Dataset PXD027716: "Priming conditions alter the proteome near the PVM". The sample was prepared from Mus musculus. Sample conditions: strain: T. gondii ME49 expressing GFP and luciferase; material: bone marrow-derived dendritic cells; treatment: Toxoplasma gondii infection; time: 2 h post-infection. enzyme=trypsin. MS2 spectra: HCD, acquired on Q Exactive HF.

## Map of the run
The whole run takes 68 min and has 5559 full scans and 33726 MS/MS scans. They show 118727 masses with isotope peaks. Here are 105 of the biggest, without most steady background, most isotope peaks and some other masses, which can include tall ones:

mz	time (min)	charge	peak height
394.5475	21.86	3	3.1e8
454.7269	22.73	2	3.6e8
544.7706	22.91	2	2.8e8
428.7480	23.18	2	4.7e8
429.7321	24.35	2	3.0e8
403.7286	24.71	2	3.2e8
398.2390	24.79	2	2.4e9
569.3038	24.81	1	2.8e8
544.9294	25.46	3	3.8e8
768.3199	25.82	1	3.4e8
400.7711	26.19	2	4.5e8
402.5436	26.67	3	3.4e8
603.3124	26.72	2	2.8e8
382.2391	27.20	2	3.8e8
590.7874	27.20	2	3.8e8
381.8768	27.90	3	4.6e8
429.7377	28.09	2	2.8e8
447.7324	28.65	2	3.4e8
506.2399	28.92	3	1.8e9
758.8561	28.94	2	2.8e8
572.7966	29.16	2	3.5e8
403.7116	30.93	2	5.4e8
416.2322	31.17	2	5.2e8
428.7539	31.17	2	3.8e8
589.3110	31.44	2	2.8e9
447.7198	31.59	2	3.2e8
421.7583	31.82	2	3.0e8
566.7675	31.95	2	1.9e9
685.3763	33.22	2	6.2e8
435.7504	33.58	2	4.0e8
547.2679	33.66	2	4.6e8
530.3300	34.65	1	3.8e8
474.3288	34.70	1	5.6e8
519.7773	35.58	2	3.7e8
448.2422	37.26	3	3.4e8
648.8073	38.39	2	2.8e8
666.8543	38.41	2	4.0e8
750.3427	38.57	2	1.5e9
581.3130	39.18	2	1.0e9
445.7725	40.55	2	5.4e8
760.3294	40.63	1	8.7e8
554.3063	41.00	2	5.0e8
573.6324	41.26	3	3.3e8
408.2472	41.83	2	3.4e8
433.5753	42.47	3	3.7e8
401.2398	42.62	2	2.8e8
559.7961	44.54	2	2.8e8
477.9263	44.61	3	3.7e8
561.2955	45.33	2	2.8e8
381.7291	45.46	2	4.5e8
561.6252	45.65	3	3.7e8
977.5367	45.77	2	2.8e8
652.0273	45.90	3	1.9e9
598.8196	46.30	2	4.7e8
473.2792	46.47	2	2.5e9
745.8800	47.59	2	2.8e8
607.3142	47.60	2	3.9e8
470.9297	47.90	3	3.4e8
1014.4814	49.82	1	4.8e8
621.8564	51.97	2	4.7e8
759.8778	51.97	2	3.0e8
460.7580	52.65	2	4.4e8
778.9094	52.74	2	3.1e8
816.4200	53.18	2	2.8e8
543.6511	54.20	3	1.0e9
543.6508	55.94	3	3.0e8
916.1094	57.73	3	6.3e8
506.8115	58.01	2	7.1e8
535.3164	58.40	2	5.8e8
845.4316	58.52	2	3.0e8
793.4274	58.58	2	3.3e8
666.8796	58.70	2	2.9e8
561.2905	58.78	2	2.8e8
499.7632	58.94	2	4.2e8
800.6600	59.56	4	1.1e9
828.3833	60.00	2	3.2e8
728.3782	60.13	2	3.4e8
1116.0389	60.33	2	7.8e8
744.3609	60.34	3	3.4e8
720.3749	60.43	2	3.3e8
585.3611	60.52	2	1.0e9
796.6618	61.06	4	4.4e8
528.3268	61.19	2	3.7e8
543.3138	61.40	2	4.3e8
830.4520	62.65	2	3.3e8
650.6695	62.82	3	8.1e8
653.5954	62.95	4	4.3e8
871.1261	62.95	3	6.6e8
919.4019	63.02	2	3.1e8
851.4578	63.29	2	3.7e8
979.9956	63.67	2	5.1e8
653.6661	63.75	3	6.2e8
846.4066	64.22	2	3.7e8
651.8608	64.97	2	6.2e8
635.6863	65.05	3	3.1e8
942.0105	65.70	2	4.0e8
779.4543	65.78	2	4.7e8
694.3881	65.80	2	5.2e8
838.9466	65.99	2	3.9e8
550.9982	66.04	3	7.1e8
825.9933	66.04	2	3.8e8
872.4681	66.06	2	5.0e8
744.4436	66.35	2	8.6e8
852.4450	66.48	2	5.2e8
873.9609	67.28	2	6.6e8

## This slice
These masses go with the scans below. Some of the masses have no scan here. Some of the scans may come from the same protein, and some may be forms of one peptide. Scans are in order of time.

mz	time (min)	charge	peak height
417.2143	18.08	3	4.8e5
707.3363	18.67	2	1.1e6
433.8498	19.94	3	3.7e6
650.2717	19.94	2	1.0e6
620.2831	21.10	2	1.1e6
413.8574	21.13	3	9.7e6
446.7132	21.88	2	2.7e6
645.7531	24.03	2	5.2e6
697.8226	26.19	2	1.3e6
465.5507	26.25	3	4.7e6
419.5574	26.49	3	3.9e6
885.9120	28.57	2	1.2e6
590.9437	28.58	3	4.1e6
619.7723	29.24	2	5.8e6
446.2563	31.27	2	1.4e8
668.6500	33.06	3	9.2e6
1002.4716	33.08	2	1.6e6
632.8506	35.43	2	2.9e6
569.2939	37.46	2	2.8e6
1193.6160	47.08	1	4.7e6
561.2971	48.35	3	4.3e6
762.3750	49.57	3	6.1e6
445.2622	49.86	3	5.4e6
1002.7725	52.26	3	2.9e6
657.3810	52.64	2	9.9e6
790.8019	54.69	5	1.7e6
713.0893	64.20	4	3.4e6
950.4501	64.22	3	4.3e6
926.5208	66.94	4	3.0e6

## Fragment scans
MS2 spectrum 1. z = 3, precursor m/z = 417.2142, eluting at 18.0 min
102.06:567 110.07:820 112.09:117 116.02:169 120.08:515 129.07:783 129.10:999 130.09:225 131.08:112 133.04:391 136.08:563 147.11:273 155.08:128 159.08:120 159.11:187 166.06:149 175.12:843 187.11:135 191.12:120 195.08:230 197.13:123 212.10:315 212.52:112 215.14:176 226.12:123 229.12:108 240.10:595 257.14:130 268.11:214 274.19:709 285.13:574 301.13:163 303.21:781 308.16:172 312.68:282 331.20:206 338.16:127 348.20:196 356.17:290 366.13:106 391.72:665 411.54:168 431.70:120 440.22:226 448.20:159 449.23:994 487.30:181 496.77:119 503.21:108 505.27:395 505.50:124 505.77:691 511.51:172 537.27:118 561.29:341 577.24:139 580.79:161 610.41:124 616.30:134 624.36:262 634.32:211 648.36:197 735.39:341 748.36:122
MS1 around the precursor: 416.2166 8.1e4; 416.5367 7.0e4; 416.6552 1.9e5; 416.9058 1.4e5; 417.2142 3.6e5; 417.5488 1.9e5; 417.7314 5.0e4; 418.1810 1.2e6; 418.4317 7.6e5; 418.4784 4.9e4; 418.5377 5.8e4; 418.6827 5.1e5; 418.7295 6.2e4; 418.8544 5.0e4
Top candidate: (-17.03)-QQLDSAHRPSK - 0.99
Annotated peaks: 110.07 (Imm-H), 112.09 (Imm-R-NH3), 129.10 (y1-H2O), 130.09 (y1-NH3), 147.11 (y1), 212.10 (a2), 240.10 (b2), 312.68 (y5++), 331.20 (y3), 348.20 (y6++), 391.72 (y7++), 411.54 (parent-NH3+++), 440.22 (y8-H2O++), 449.23 (y8++), 487.30 (y4), 496.77 (y9-H2O++), 505.77 (y9++), 561.29 (y10-NH3++), 624.36 (y5)
Further peaks fit a co-eluting peptide: AFHYEC(+57.02)NNESDKR, charge 4, m/z 418.18; its peaks: 175.12 (y1), 303.21 (y2), 356.17 (b3), 505.27 (y4), 634.32 (y5), 748.36 (y6)

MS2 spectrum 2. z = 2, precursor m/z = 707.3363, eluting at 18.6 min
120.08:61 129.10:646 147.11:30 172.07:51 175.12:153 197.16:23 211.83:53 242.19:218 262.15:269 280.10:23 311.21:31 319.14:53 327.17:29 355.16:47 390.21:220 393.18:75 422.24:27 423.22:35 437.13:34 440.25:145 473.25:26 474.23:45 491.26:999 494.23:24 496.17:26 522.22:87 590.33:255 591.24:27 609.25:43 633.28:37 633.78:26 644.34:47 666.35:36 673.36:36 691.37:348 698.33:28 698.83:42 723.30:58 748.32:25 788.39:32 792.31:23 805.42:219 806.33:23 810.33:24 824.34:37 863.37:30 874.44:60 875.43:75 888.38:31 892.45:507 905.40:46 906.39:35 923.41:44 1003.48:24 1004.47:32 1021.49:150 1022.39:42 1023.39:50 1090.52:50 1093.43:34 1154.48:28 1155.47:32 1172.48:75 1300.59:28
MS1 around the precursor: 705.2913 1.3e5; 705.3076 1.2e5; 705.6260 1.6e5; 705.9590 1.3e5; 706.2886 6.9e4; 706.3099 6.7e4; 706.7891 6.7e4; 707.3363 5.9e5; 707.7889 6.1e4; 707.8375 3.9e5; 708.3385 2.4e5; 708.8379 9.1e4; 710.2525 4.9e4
Top candidate: IKC(+47.98)ESNTVTQSR - 0.90
Annotated peaks: 175.12 (y1), 242.19 (b2), 262.15 (y2), 280.10 (int KC(+47.98)), 390.21 (y3), 393.18 (b3), 473.25 (y4-H2O), 474.23 (y4-NH3), 491.26 (y4), 494.23 (a4), 496.17 (int KC(+47.98)ES), 522.22 (b4), 590.33 (y5), 591.24 (b5-H2O), 609.25 (b5), 673.36 (y6-H2O), 691.37 (y6), 698.33 (parent-H2O++), 698.83 (parent-NH3++), 723.30 (b6), 788.39 (y7-NH3), 805.42 (y7), 806.33 (b7-H2O), 824.34 (b7), 874.44 (y8-H2O), 875.43 (y8-NH3), 892.45 (y8), 905.40 (b8-H2O), 906.39 (b8-NH3), 923.41 (b8), 1003.48 (y9-H2O), 1021.49 (y9), 1154.48 (y10-H2O), 1155.47 (y10-NH3), 1172.48 (y10), 1300.59 (y11)

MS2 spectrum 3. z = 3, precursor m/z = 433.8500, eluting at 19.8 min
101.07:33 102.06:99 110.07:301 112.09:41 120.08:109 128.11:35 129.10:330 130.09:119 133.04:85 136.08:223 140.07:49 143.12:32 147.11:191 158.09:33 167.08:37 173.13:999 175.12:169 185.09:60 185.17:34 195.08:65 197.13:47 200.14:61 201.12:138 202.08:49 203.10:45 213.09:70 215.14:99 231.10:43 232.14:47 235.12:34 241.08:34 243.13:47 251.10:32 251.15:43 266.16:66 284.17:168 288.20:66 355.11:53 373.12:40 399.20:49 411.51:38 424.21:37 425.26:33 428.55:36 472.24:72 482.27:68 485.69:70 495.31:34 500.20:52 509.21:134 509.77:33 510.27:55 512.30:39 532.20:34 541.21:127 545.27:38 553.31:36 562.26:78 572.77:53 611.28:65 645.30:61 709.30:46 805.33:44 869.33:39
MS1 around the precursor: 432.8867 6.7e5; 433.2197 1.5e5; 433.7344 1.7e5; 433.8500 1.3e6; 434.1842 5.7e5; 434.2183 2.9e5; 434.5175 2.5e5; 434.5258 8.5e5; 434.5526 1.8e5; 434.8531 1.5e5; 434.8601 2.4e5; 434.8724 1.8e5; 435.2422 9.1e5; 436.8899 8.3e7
Top candidate: SLETC(+57.02)M(+15.99)YDHK - 0.99
Annotated peaks: 102.06 (Imm-E), 110.07 (Imm-H), 129.10 (y1-H2O), 130.09 (y1-NH3), 133.04 (Imm-C(cam)), 136.08 (Imm-Y), 147.11 (y1), 173.13 (a2), 201.12 (b2), 203.10 (int ET-CO), 213.09 (int ET-H2O), 215.14 (int LE-CO), 231.10 (int ET), 243.13 (int LE), 266.16 (y2-H2O), 284.17 (y2), 399.20 (y3), 485.69 (y7++), 541.21 (y8-H2O++), 562.26 (y4), 645.30 (y5-CH4SO), 709.30 (y5), 805.33 (y6-CH4SO), 869.33 (y6)

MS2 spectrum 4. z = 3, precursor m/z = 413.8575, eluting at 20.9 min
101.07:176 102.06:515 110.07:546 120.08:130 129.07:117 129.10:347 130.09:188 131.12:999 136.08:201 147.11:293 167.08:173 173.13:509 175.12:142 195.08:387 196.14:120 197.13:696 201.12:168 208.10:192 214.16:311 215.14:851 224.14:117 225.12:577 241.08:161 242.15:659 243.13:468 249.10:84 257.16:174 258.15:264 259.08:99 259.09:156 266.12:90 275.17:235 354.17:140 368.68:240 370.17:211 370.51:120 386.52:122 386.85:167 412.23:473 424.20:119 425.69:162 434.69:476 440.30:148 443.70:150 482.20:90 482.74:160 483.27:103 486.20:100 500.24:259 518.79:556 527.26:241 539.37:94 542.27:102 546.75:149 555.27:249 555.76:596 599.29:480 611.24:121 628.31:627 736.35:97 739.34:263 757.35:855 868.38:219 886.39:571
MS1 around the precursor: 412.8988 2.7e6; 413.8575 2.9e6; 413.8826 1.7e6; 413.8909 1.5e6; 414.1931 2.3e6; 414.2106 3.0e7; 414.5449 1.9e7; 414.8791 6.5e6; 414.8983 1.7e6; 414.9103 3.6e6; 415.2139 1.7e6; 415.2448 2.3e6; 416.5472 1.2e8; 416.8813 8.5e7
Top candidate: QM(+15.99)VEHGGFYR - 0.90
Annotated peaks: 101.07 (a1), 102.06 (Imm-E), 110.07 (Imm-H), 120.08 (Imm-F), 136.08 (Imm-Y), 175.12 (y1), 259.08 (b2-NH3), 368.68 (y6++), 424.20 (y7-H2O++), 482.74 (y8++), 486.20 (b4-H2O), 542.27 (y4), 599.29 (y5), 736.35 (y6)
Further peaks fit a co-eluting peptide: LQLEETDHQK, charge 3, m/z 414.21; its peaks: 147.11 (y1), 242.15 (b2), 275.17 (y2), 412.23 (y3), 527.26 (y4), 628.31 (y5), 757.35 (y6), 886.39 (y7)

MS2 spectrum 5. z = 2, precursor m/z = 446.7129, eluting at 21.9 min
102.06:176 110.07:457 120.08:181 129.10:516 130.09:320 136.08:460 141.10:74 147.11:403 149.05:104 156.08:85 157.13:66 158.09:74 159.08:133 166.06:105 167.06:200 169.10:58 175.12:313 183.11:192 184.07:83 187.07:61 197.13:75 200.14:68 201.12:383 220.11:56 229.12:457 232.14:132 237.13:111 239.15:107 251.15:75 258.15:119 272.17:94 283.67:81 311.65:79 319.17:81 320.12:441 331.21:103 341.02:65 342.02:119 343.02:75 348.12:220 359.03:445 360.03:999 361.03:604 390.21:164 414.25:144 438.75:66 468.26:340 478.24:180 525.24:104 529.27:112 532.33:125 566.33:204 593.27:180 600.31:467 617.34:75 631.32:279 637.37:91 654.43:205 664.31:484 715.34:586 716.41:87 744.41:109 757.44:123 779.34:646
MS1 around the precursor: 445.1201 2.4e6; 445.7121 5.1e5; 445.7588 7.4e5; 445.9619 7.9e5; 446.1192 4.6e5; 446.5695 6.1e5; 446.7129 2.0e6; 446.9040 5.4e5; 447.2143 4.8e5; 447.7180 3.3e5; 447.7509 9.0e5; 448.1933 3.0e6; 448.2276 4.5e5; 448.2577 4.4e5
Top candidate: IDADM(+15.99)VGR - 0.99
Annotated peaks: 158.09 (y1-NH3), 175.12 (y1), 201.12 (a2), 229.12 (b2), 232.14 (y2), 331.21 (y3), 414.25 (y4-CH4SO), 478.24 (y4), 529.27 (y5-CH4SO), 593.27 (y5), 600.31 (y6-CH4SO), 664.31 (y6), 715.34 (y7-CH4SO), 779.34 (y7)

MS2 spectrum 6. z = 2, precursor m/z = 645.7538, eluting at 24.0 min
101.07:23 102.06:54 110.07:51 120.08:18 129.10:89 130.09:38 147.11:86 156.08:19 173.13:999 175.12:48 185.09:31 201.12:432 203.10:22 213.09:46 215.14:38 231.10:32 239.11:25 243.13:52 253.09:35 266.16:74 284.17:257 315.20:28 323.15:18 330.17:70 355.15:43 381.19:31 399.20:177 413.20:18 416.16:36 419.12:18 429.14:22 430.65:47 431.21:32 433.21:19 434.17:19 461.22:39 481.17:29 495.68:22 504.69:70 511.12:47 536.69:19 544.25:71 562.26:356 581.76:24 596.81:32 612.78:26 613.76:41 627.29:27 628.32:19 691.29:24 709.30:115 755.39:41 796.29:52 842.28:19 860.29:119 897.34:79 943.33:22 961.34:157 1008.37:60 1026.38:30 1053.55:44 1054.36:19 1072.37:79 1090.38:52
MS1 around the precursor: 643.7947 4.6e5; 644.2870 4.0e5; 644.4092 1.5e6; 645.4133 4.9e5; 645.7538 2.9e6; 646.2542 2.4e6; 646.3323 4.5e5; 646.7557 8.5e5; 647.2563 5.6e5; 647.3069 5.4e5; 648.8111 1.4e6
Against scan 3, the neutral mass is about 9.04 Da lighter. The peaks in common include that scan's b2, y1, y2, y3, y4 and y5. Shifted by that mass, divided by the ion's charge: scan 3's y6 to 860.29, y7++ to 481.17.
Top candidate: SLETC(+47.98)M(+15.99)YDHK - 0.90
Annotated peaks: 102.06 (Imm-E), 110.07 (Imm-H), 129.10 (y1-H2O), 130.09 (y1-NH3), 147.11 (y1), 173.13 (a2), 201.12 (b2), 203.10 (int ET-CO), 213.09 (int ET-H2O), 215.14 (int LE-CO), 231.10 (int ET), 243.13 (int LE), 253.09 (int DH), 266.16 (y2-H2O), 284.17 (y2), 323.15 (y5-CH4SO++), 330.17 (b3), 355.15 (y5++), 381.19 (y3-H2O), 399.20 (y3), 413.20 (b4-H2O), 416.16 (int YDH), 430.65 (y6++), 431.21 (b4), 481.17 (y7++), 536.69 (y8-H2O++), 544.25 (y4-H2O), 562.26 (y4), 691.29 (y5-H2O), 709.30 (y5), 796.29 (y6-CH4SO), 842.28 (y6-H2O), 860.29 (y6), 897.34 (y7-CH4SO), 943.33 (y7-H2O), 961.34 (y7), 1026.38 (y8-CH4SO), 1072.37 (y8-H2O), 1090.38 (y8)

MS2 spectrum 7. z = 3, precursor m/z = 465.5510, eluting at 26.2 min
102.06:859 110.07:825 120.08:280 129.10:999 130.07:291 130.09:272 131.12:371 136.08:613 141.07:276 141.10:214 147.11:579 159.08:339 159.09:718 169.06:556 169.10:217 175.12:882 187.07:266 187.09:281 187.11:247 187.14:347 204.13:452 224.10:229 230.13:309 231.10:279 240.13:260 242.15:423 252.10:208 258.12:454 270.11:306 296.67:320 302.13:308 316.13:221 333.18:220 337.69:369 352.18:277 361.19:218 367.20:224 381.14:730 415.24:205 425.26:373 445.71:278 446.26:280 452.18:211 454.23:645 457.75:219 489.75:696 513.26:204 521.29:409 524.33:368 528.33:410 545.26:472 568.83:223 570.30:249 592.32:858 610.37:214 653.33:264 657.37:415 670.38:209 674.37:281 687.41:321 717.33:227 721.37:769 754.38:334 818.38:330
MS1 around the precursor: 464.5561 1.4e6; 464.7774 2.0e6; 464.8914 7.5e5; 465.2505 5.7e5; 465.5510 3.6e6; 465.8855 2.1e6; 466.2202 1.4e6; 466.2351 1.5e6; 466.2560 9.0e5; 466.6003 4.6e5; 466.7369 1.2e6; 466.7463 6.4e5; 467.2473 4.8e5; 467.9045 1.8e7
Top candidate: EGTEAWEAAM(+15.99)KR - 0.99
Annotated peaks: 102.06 (a1), 159.08 (a2), 159.09 (Imm-W), 169.06 (b2-H2O), 175.12 (y1), 187.07 (b2), 270.11 (b3-H2O), 296.67 (y5++), 302.13 (int TEA), 352.18 (y6-H2O++), 361.19 (y6++), 445.71 (y7-NH3++), 454.23 (y7++), 457.75 (y8-CH4SO++), 489.75 (y8++), 521.29 (y4), 528.33 (y5-CH4SO), 545.26 (y9-H2O++), 592.32 (y5), 657.37 (y6-CH4SO), 721.37 (y6)

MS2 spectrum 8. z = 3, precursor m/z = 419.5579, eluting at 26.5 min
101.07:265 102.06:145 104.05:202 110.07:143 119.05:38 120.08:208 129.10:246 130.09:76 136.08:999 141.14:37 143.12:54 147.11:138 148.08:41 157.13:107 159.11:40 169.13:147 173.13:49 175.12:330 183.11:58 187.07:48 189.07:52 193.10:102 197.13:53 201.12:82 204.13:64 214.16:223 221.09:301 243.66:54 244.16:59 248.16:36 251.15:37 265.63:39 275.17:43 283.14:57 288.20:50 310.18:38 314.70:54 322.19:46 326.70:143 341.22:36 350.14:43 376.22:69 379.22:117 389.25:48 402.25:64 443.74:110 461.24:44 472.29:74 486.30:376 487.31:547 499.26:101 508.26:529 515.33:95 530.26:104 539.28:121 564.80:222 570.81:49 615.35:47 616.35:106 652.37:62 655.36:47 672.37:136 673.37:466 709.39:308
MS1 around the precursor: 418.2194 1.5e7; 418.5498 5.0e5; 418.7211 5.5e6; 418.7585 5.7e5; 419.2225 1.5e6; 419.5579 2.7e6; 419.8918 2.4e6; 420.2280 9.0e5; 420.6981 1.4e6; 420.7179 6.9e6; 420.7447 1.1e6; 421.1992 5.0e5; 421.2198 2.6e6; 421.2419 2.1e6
Top candidate: VAAVQPSDNISR - 0.45; alternatively QLETFRSTFK - 0.10
The fragments do not clearly separate these candidates.
Annotated peaks (first sequence): 101.07 (Imm-Q), 143.12 (a2), 175.12 (y1), 214.16 (a3), 341.22 (b4), 499.26 (y9-H2O++), 508.26 (y9++)

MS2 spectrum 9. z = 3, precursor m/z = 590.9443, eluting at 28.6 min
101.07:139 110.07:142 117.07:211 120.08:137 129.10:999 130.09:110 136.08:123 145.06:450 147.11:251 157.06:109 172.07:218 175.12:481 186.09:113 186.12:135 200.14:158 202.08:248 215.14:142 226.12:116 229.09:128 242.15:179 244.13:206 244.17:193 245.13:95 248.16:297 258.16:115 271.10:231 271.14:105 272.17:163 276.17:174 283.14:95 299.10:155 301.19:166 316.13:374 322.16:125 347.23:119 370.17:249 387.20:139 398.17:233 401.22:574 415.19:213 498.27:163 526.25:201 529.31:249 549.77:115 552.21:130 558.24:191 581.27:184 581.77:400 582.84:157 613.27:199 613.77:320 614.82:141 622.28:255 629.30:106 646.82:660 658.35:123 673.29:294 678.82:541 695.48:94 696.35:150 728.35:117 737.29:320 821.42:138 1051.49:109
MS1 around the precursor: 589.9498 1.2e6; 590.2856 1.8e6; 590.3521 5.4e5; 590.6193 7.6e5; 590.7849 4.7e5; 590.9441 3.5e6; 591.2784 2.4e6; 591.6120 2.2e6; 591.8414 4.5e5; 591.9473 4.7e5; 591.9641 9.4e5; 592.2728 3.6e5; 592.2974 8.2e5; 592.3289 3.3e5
Top candidate: SGGNVLQM(+15.99)M(+15.99)YEKPER - 0.99
Annotated peaks: 101.07 (Imm-Q), 117.07 (a2), 136.08 (Imm-Y), 145.06 (b2), 175.12 (y1), 202.08 (b3), 229.09 (int GGN), 271.14 (int GNV), 299.10 (b4-NH3), 316.13 (b4), 387.20 (a5), 398.17 (b5-NH3), 401.22 (y3), 415.19 (b5), 526.25 (y8-CH4SO++), 529.31 (y4), 558.24 (y8++), 613.27 (y9-H2O++), 613.77 (y9-NH3++), 622.28 (y9++), 646.82 (y10-CH4SO++), 658.35 (y5), 678.82 (y10++), 696.35 (y11-CH4SO++), 728.35 (y11++), 821.42 (y6), 1051.49 (y8-CH4SO)

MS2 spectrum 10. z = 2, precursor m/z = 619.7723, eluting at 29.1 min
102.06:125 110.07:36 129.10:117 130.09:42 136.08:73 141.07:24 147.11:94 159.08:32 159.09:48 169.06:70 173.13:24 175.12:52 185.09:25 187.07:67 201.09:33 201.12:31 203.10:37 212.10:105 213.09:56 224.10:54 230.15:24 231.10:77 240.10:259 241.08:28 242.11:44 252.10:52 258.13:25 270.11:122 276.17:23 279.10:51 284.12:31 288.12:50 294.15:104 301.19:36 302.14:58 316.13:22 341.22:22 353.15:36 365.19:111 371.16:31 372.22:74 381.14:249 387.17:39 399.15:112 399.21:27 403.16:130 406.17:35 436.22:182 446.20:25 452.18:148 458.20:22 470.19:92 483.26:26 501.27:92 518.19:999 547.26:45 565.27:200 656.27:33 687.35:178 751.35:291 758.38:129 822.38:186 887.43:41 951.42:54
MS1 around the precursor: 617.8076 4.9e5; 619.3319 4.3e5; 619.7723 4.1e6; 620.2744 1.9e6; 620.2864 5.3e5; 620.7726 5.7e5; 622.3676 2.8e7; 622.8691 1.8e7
Relative to scan 7, this peptide measures about 156.10 Da lighter. Shared peaks include scan 7's b2. Shifted by that mass: scan 7's y4 to 365.19 (y3 here), y5 to 436.22 (y4 here), y6 to 565.27 (y5 here).
Top candidate: EGTEAWEAAM(+15.99)K - 0.99
Annotated peaks: 102.06 (a1), 129.10 (y1-H2O), 130.09 (y1-NH3), 147.11 (y1), 159.08 (a2), 159.09 (Imm-W), 169.06 (b2-H2O), 187.07 (b2), 230.15 (y2-CH4SO), 270.11 (b3-H2O), 284.12 (int TEA-H2O), 288.12 (b3), 294.15 (y2), 301.19 (y3-CH4SO), 302.14 (int TEA), 365.19 (y3), 372.22 (y4-CH4SO), 387.17 (int EAW), 399.15 (b4-H2O), 436.22 (y4), 458.20 (int AWEA), 470.19 (b5-H2O), 501.27 (y5-CH4SO), 547.26 (y5-H2O), 565.27 (y5), 656.27 (b6-H2O), 687.35 (y6-CH4SO), 751.35 (y6), 758.38 (y7-CH4SO), 822.38 (y7), 887.43 (y8-CH4SO), 951.42 (y8)

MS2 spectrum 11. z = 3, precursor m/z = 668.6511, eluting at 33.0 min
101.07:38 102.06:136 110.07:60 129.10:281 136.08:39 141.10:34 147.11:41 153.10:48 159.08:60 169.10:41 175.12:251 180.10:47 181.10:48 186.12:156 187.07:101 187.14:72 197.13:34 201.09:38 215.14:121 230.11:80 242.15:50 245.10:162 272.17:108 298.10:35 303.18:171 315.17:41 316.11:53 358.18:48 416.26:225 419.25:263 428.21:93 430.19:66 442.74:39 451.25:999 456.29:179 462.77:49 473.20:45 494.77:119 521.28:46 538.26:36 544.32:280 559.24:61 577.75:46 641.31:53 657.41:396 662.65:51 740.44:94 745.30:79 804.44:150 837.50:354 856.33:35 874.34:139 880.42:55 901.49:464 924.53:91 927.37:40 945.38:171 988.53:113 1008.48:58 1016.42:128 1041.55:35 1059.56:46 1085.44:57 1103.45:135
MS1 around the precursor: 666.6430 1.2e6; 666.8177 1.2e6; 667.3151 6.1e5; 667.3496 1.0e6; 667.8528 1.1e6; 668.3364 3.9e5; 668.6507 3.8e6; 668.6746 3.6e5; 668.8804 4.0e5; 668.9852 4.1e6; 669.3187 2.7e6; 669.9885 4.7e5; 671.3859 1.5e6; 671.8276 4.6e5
Top candidate: GKEDEGEEAASPM(+15.99)LQIQR - 0.99
Annotated peaks: 101.07 (Imm-Q), 102.06 (Imm-E), 159.08 (int AS), 169.10 (b2-NH3), 175.12 (y1), 186.12 (b2), 187.07 (int EG), 201.09 (int EA), 230.11 (int AAS), 242.15 (int LQ), 245.10 (int PM(+15.99)), 298.10 (int EGE-H2O), 303.18 (y2), 315.17 (b3), 316.11 (int EGE), 358.18 (int PM(+15.99)L), 416.26 (y3), 419.25 (y7-CH4SO++), 430.19 (b4), 442.74 (y7-NH3++), 451.25 (y7++), 462.77 (y8-CH4SO++), 473.20 (b9++), 494.77 (y8++), 521.28 (y9-H2O++), 544.32 (y4), 559.24 (b5), 657.41 (y5), 662.65 (parent-H2O+++), 740.44 (y6-CH4SO), 745.30 (b7), 804.44 (y6), 837.50 (y7-CH4SO), 856.33 (b8-H2O), 874.34 (b8), 901.49 (y7), 924.53 (y8-CH4SO), 927.37 (b9-H2O), 945.38 (b9), 988.53 (y8), 1016.42 (b10), 1041.55 (y9-H2O), 1059.56 (y9), 1085.44 (b11-H2O), 1103.45 (b11)

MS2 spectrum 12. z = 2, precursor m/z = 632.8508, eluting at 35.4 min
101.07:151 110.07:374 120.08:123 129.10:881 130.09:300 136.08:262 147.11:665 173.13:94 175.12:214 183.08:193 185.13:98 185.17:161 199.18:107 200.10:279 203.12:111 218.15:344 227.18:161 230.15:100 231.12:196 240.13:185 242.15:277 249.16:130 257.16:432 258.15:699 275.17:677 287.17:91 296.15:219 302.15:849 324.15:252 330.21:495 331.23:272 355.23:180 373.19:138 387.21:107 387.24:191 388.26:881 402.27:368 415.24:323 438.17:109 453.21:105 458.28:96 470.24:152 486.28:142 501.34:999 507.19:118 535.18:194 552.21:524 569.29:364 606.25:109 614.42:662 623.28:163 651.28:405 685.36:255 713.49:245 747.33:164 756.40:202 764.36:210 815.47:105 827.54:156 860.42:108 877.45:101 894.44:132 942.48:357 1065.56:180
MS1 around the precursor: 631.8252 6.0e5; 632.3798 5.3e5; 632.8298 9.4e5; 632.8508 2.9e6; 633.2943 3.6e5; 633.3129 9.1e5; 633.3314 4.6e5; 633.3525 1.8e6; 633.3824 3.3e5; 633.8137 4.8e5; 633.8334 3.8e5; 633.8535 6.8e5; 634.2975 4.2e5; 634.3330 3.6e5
Top candidate: MYNEILILGAK - 0.99
Annotated peaks: 129.10 (y1-H2O), 130.09 (y1-NH3), 136.08 (Imm-Y), 147.11 (y1), 218.15 (y2), 242.15 (int LGA), 257.16 (y3-H2O), 258.15 (y3-NH3), 275.17 (y3), 355.23 (int ILGA), 388.26 (y4), 501.34 (y5), 614.42 (y6), 623.28 (a5), 651.28 (b5), 747.33 (b6-NH3), 764.36 (b6), 860.42 (b7-NH3), 877.45 (b7)

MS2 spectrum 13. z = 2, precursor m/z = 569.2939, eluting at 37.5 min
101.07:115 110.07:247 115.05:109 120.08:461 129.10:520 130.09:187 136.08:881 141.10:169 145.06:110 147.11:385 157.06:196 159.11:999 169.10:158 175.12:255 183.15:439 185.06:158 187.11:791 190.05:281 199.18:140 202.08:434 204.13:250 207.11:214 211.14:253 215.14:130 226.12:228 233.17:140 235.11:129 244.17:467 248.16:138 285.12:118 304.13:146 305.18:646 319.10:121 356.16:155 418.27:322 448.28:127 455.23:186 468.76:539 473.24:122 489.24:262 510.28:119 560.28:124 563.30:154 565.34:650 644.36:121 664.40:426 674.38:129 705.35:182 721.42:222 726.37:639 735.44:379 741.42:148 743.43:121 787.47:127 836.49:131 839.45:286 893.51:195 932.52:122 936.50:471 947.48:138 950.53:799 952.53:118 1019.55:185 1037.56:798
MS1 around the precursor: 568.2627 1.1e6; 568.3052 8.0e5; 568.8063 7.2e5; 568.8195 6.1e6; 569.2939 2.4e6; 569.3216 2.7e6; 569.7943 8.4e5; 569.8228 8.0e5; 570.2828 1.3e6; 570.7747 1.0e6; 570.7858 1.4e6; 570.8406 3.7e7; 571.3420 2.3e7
Top candidate: SNPLYDTVTK - 0.99
Annotated peaks: 129.10 (y1-H2O), 130.09 (y1-NH3), 136.08 (Imm-Y), 147.11 (y1), 185.06 (b2-NH3), 202.08 (b2), 248.16 (y2), 448.28 (y4), 468.76 (y8++), 563.30 (y5), 726.37 (y6), 839.45 (y7), 936.50 (y8)
Further peaks fit a co-eluting peptide: VSGGTAVFITGK, charge 2, m/z 568.82; its peaks: 187.11 (b2), 204.13 (y2), 305.18 (y3), 418.27 (y4), 473.24 (b6), 565.34 (y5), 664.40 (y6), 735.44 (y7), 836.49 (y8), 893.51 (y9), 950.53 (y10), 1037.56 (y11)

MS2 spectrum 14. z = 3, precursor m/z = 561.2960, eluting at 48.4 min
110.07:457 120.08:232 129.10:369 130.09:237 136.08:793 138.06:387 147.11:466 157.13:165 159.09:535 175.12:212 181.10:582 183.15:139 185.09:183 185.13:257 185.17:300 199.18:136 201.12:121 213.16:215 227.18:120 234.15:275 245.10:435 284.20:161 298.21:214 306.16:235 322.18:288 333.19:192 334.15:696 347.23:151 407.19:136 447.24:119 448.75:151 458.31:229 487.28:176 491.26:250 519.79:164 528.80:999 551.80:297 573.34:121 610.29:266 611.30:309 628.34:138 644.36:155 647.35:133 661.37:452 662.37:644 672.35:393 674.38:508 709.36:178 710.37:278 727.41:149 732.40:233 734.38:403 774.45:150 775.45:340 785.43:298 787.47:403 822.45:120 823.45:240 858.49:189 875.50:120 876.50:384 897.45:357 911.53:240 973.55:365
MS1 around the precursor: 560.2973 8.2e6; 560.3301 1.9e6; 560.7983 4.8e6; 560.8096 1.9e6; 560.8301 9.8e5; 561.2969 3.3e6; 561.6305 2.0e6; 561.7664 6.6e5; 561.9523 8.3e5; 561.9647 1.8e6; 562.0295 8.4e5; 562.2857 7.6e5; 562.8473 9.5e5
Top candidate: AM(+15.99)SRPILYSNWLSK - 0.99
Annotated peaks: 129.10 (y1-H2O), 130.09 (y1-NH3), 136.08 (Imm-Y), 147.11 (y1), 159.09 (Imm-W), 234.15 (y2), 347.23 (y3), 644.36 (a6), 647.35 (y5), 672.35 (b6), 732.40 (y12++), 734.38 (y6), 785.43 (b7), 897.45 (y7)
Further peaks fit a co-eluting peptide: ALILVGGYGTR, charge 2, m/z 560.33; its peaks: 175.12 (y1), 185.13 (b2), 298.21 (b3), 610.29 (y6), 709.36 (y7), 787.47 (b8), 822.45 (y8)

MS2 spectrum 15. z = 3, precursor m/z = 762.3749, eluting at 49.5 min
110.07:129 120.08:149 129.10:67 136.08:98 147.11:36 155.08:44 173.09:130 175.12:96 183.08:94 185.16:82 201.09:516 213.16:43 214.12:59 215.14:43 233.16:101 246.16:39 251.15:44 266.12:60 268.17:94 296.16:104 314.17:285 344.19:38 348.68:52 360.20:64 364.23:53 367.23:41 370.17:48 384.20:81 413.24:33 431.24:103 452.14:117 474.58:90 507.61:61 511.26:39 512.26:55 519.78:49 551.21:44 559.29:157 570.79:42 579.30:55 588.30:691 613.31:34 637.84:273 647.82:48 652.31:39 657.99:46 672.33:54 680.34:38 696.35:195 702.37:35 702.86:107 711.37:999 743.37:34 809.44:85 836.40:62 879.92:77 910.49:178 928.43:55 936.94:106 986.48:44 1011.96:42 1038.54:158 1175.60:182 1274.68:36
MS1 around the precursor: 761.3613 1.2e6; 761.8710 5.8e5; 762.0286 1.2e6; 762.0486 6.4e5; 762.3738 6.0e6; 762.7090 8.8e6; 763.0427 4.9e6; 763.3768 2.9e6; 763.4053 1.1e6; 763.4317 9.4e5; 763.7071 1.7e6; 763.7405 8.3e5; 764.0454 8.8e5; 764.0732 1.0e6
Top candidate: EAIVNSC(+47.98)VFVHQTLHQANAR - 0.90
Annotated peaks: 110.07 (Imm-H), 120.08 (Imm-F), 173.09 (a2), 175.12 (y1), 183.08 (b2-H2O), 185.16 (int IV-CO), 201.09 (b2), 213.16 (int IV), 214.12 (int VN), 215.14 (int TL), 246.16 (y2), 251.15 (int LH), 266.12 (int HQ), 296.16 (b3-H2O), 314.17 (b3), 348.68 (y6++), 360.20 (y3), 384.20 (int FVH), 413.24 (b4), 431.24 (y4), 452.14 (int VNSC(+47.98)), 511.26 (y9-NH3++), 512.26 (int FVHQ), 519.78 (y9++), 559.29 (y5), 579.30 (y10-H2O++), 588.30 (y10++), 637.84 (y11++), 657.99 (y17+++), 696.35 (y6), 702.37 (y12-H2O++), 702.86 (y12-NH3++), 711.37 (y12++), 809.44 (y7), 836.40 (y14++), 879.92 (y15++), 910.49 (y8), 928.43 (y16-NH3++), 936.94 (y16++), 986.48 (y17++), 1011.96 (b18-NH3++), 1038.54 (y9), 1175.60 (y10), 1274.68 (y11)

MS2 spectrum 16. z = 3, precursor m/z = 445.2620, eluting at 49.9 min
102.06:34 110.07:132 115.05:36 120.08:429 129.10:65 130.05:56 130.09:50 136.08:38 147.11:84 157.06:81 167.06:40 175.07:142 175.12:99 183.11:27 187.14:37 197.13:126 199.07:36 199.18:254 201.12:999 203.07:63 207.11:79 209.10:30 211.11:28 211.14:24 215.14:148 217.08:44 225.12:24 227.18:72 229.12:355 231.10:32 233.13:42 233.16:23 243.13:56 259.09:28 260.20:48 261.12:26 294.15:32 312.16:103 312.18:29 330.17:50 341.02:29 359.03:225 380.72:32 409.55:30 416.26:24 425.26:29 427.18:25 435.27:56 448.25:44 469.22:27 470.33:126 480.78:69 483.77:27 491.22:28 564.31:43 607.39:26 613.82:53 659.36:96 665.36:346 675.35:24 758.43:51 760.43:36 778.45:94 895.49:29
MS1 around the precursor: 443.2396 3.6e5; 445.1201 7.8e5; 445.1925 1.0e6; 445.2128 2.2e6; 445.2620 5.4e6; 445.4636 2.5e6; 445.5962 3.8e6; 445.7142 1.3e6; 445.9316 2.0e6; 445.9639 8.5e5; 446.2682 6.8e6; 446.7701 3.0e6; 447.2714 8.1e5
Top candidate: ELIEELHPIIK - 0.99
Annotated peaks: 102.06 (a1), 110.07 (Imm-H), 129.10 (y1-H2O), 130.09 (y1-NH3), 147.11 (y1), 187.14 (y3++), 215.14 (a2), 225.12 (b2-H2O), 243.13 (b2), 260.20 (y2), 416.26 (y7-H2O++), 425.26 (y7++), 470.33 (y4), 480.78 (y8-H2O++), 607.39 (y5)

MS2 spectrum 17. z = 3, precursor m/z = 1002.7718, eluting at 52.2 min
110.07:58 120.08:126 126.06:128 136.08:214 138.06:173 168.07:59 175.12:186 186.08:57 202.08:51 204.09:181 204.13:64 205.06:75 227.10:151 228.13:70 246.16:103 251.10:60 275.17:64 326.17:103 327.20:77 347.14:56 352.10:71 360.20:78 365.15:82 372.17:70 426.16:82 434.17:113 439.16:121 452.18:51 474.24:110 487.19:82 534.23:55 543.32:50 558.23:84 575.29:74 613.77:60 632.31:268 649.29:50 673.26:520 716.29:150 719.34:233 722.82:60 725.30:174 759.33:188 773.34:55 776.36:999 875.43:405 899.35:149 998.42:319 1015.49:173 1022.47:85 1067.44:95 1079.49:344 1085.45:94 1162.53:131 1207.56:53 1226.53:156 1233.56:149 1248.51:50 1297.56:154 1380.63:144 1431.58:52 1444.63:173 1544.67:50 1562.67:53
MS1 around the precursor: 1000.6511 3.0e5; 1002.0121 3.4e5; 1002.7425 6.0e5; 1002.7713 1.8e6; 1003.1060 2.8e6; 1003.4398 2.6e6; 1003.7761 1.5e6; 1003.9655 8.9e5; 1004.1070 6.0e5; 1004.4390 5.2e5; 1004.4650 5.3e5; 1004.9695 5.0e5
Top candidate: FSHDADPEVSYNSIFAM(+15.99)GM(+15.99)VGSGTNNAR - 0.99
Annotated peaks: 110.07 (Imm-H), 120.08 (Imm-F), 136.08 (Imm-Y), 175.12 (y1), 202.08 (int NS), 205.06 (int M(+15.99)G), 227.10 (int PE), 246.16 (y2), 251.10 (int SY), 326.17 (int PEV), 347.14 (int SYN-H2O), 352.10 (int M(+15.99)GM(+15.99)), 360.20 (y3), 365.15 (int SYN), 372.17 (b3), 439.16 (int HDAD), 452.18 (int SYNS), 474.24 (y4), 487.19 (b4), 534.23 (b10-H2O++), 558.23 (b5), 575.29 (y5), 613.77 (y12++), 632.31 (y6), 649.29 (y13++), 673.26 (b6), 716.29 (b13-H2O++), 719.34 (y7), 722.82 (y14++), 725.30 (b13++), 759.33 (y8-NH3), 776.36 (y8), 875.43 (y9), 899.35 (b8), 998.42 (b9), 1015.49 (y11-CH4SO), 1022.47 (y10), 1067.44 (b10-H2O), 1079.49 (y11), 1085.45 (b10), 1162.53 (y12-CH4SO), 1226.53 (y12), 1233.56 (y13-CH4SO), 1248.51 (b11), 1297.56 (y13), 1380.63 (y14-CH4SO), 1431.58 (b13-H2O), 1444.63 (y14), 1544.67 (b14-H2O), 1562.67 (b14)

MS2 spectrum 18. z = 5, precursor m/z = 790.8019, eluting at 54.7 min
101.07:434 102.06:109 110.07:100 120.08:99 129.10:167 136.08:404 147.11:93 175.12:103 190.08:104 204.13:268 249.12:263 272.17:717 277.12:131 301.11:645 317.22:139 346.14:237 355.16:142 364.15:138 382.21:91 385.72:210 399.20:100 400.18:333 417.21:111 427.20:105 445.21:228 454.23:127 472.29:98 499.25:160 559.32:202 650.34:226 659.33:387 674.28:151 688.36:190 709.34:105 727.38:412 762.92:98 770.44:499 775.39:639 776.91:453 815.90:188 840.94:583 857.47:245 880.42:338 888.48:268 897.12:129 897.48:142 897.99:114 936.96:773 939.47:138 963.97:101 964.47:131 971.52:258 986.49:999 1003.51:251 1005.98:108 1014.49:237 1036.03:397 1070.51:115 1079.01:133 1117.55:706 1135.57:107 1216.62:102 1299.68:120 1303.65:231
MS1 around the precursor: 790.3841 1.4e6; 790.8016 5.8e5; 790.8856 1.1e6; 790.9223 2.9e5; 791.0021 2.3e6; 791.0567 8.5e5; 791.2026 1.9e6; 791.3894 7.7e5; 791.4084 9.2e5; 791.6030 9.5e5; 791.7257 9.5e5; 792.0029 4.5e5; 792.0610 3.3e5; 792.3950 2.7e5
Top candidate: VSM(+15.99)KPEFLHLTPGVQLETGGDHLGQQYNSPQEVIGK - 0.90
Annotated peaks: 101.07 (Imm-Q), 102.06 (Imm-E), 110.07 (Imm-H), 120.08 (Imm-F), 129.10 (y1-H2O), 136.08 (Imm-Y), 147.11 (y1), 204.13 (y2), 249.12 (int EF-CO), 277.12 (int EF), 317.22 (y3), 355.16 (int PQE), 382.21 (int PGVQ), 385.72 (y7++), 445.21 (b4-NH3), 454.23 (int PQEV), 650.34 (b11++), 727.38 (b13++), 770.44 (y7), 776.91 (b14++), 840.94 (b15++), 857.47 (y8), 888.48 (b16-H2O++), 897.48 (b16++), 939.47 (b26+++), 963.97 (y18++), 964.47 (y18++ isotope), 971.52 (y9), 1005.98 (y19-NH3++), 1014.49 (y19++), 1070.51 (y20-NH3++), 1079.01 (y20++), 1117.55 (y10-NH3), 1135.57 (y21++), 1299.68 (b11)

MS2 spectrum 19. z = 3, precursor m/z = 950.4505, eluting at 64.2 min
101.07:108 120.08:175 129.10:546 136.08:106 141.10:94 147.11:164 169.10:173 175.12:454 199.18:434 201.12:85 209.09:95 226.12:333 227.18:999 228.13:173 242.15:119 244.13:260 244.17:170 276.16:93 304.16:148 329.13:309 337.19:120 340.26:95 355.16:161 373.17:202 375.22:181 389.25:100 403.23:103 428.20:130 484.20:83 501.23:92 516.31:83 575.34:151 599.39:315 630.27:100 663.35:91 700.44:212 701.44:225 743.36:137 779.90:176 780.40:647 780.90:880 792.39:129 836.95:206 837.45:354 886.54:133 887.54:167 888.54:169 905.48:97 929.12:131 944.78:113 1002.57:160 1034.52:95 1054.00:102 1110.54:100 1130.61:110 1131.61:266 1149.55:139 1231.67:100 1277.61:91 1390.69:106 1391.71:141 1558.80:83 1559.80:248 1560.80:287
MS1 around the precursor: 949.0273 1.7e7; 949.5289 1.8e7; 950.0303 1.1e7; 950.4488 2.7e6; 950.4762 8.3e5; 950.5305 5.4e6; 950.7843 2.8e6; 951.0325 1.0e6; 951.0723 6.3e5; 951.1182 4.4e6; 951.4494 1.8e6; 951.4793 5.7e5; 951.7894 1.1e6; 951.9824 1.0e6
Top candidate: DKEQELSEEDKQLQDELEM(+15.99)LVER - 0.99
Annotated peaks: 101.07 (Imm-Q), 175.12 (y1), 226.12 (b2-H2O), 244.13 (b2), 304.16 (y2), 355.16 (b3-H2O), 373.17 (b3), 403.23 (y3), 484.20 (b4-NH3), 501.23 (b4), 516.31 (y4), 630.27 (b5), 663.35 (y5), 743.36 (b6), 792.39 (y6), 905.48 (y7), 929.12 (parent-CH4SO+++), 944.78 (parent-NH3+++), 1034.52 (y8), 1054.00 (y17++), 1110.54 (y18++), 1149.55 (y9), 1277.61 (y10), 1390.69 (y11), 1391.71 (y11 isotope)
Further peaks fit a co-eluting peptide: LLLPAC(+57.02)VEDSVTPITLR, charge 2, m/z 949.03; its peaks: 227.18 (b2), 340.26 (b3), 389.25 (y3), 599.39 (y5), 700.44 (y6), 886.54 (y8), 1130.61 (y10)

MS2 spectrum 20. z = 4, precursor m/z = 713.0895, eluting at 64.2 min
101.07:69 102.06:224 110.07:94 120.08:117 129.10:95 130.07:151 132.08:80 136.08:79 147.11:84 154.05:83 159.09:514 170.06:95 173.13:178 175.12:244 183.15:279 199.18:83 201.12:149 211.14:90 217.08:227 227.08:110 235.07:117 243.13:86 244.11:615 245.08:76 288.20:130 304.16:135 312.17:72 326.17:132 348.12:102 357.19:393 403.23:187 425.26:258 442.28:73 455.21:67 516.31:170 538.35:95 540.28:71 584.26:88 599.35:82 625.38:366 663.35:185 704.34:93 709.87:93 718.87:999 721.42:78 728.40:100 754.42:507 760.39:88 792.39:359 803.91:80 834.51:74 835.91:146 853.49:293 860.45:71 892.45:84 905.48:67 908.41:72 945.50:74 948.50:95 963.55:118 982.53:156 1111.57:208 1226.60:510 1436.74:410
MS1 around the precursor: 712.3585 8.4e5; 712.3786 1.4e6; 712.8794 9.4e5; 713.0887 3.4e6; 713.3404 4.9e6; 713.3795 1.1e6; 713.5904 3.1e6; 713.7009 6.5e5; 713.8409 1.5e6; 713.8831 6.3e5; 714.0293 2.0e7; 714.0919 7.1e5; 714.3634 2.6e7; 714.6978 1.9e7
Same neutral mass as scan 19, at another charge and at about the same time. Shared peaks include that scan's y1, y2, y3, y4, y5, y6 and y7.
Top candidate: DKEQELSEEDKQLQDELEM(+15.99)LVER - 0.90
Annotated peaks: 101.07 (Imm-Q), 102.06 (Imm-E), 175.12 (y1), 304.16 (y2), 403.23 (y3), 516.31 (y4), 599.35 (y5-CH4SO), 663.35 (y5), 792.39 (y6), 905.48 (y7), 908.41 (b15++)
Further peaks fit a co-eluting peptide: WGLLSM(+15.99)PIDEEVESLHLR, charge 3, m/z 714.03; its peaks: 244.11 (b2), 288.20 (y2), 357.19 (b3), 425.26 (y3), 538.35 (y4), 625.38 (y5), 704.34 (b6), 754.42 (y6), 853.49 (y7), 982.53 (y8), 1111.57 (y9), 1226.60 (y10), 1436.74 (y12)

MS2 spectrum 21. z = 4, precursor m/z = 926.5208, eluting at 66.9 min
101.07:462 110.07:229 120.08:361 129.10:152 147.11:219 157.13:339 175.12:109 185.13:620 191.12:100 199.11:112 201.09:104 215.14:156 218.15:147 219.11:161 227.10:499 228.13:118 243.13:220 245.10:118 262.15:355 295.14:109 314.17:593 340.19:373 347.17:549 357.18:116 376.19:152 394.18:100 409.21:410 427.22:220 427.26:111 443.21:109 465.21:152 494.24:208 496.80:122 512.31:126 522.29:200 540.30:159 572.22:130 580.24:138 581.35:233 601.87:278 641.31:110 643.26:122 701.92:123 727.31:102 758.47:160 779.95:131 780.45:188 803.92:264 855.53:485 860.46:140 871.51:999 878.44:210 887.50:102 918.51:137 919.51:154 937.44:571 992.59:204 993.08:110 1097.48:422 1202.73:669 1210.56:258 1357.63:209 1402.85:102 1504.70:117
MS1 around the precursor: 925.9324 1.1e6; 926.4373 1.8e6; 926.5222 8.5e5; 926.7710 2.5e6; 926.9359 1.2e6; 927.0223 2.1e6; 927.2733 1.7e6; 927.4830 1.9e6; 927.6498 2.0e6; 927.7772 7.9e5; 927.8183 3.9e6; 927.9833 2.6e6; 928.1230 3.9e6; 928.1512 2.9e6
Top candidate: IAELEM(+15.99)GLLHLQQNIEIPEISLPIHPIITNVAK - 0.90
Annotated peaks: 101.07 (Imm-Q), 110.07 (Imm-H), 129.10 (y1-H2O), 147.11 (y1), 157.13 (a2), 185.13 (b2), 199.11 (int PE-CO), 201.09 (int AE), 215.14 (int IT), 218.15 (y2), 227.10 (int PE), 228.13 (int NI), 243.13 (int EL), 314.17 (b3), 340.19 (int EIP), 357.18 (int NIE), 427.22 (int PEIS), 427.26 (b4), 443.21 (int AELE), 496.80 (y9++), 540.30 (int PEISL), 581.35 (y16+++), 601.87 (y11++), 701.92 (y13++), 758.47 (y7), 780.45 (y21+++), 803.92 (b14++), 855.53 (y8), 860.46 (b15++), 871.51 (y16++), 992.59 (y9), 1202.73 (y11), 1402.85 (y13)

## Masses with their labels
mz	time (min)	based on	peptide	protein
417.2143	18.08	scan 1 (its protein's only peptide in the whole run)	(-17.03)-QQLDSAHRPSK	Retreg1 (rests on one peptide)
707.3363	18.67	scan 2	IKC(+47.98)ESNTVTQSR	Fryl
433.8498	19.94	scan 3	SLETC(+57.02)M(+15.99)YDHK	Dync1h1
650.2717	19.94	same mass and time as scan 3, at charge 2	SLETC(+57.02)M(+15.99)YDHK	Dync1h1
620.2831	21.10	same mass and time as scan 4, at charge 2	QM(+15.99)VEHGGFYR	Dync1h1
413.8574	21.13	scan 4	QM(+15.99)VEHGGFYR	Dync1h1
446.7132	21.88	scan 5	IDADM(+15.99)VGR	Umps
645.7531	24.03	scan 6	SLETC(+47.98)M(+15.99)YDHK	Dync1h1
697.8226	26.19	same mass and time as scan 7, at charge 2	EGTEAWEAAM(+15.99)KR	Dync1h1
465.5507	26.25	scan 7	EGTEAWEAAM(+15.99)KR	Dync1h1
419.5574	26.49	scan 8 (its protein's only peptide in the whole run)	VAAVQPSDNISR (only a guess)	Plekha6, if the peptide is right (rests on one peptide)
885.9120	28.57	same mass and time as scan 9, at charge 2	SGGNVLQM(+15.99)M(+15.99)YEKPER	Dck
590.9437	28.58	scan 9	SGGNVLQM(+15.99)M(+15.99)YEKPER	Dck
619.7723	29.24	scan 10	EGTEAWEAAM(+15.99)K	Dync1h1
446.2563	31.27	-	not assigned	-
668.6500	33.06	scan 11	GKEDEGEEAASPM(+15.99)LQIQR	Dync1h1
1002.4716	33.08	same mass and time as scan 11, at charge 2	GKEDEGEEAASPM(+15.99)LQIQR	Dync1h1
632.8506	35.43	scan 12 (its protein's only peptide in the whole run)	MYNEILILGAK	Trpv1 (rests on one peptide)
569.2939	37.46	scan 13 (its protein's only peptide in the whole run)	SNPLYDTVTK	Cd200r1 (rests on one peptide)
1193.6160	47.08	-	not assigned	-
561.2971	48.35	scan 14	AM(+15.99)SRPILYSNWLSK	Dync1h1
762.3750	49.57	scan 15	EAIVNSC(+47.98)VFVHQTLHQANAR	Dync1h1
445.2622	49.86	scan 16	ELIEELHPIIK	Fryl
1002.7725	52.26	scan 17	FSHDADPEVSYNSIFAM(+15.99)GM(+15.99)VGSGTNNAR	Psmd2
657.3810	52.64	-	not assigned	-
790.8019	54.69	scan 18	VSM(+15.99)KPEFLHLTPGVQLETGGDHLGQQYNSPQEVIGK	Umps
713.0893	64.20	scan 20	DKEQELSEEDKQLQDELEM(+15.99)LVER	Psmd2
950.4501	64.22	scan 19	DKEQELSEEDKQLQDELEM(+15.99)LVER	Psmd2
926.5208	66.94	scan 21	IAELEM(+15.99)GLLHLQQNIEIPEISLPIHPIITNVAK	Dync1h1

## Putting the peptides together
- Scans 2 and 16: 2 peptides of FRY like transcription coactivator (Fryl, F8VQ05). These scans cover residues 370-381 and 951-961 of its 3007 residues.
- Scans 3, 4, 6, 7, 10, 11, 14, 15 and 21: 8 peptides of Cytoplasmic dynein 1 heavy chain 1 (Dync1h1, Q9JHU4). These scans cover residues 184-216, 539-550, 861-870, 2398-2415, 2683-2692, 2864-2877 and 3139-3158 of its 4644 residues.
- Scans 5 and 18: 2 peptides of Uridine 5'-monophosphate synthase (Umps, P13439). These scans cover residues 189-196 and 406-441 of its 481 residues.
- Scans 17, 19 and 20: 2 peptides of 26S proteasome non-ATPase regulatory subunit 2 (Psmd2, Q8VDM4). These scans cover residues 40-62 and 713-740 of its 908 residues.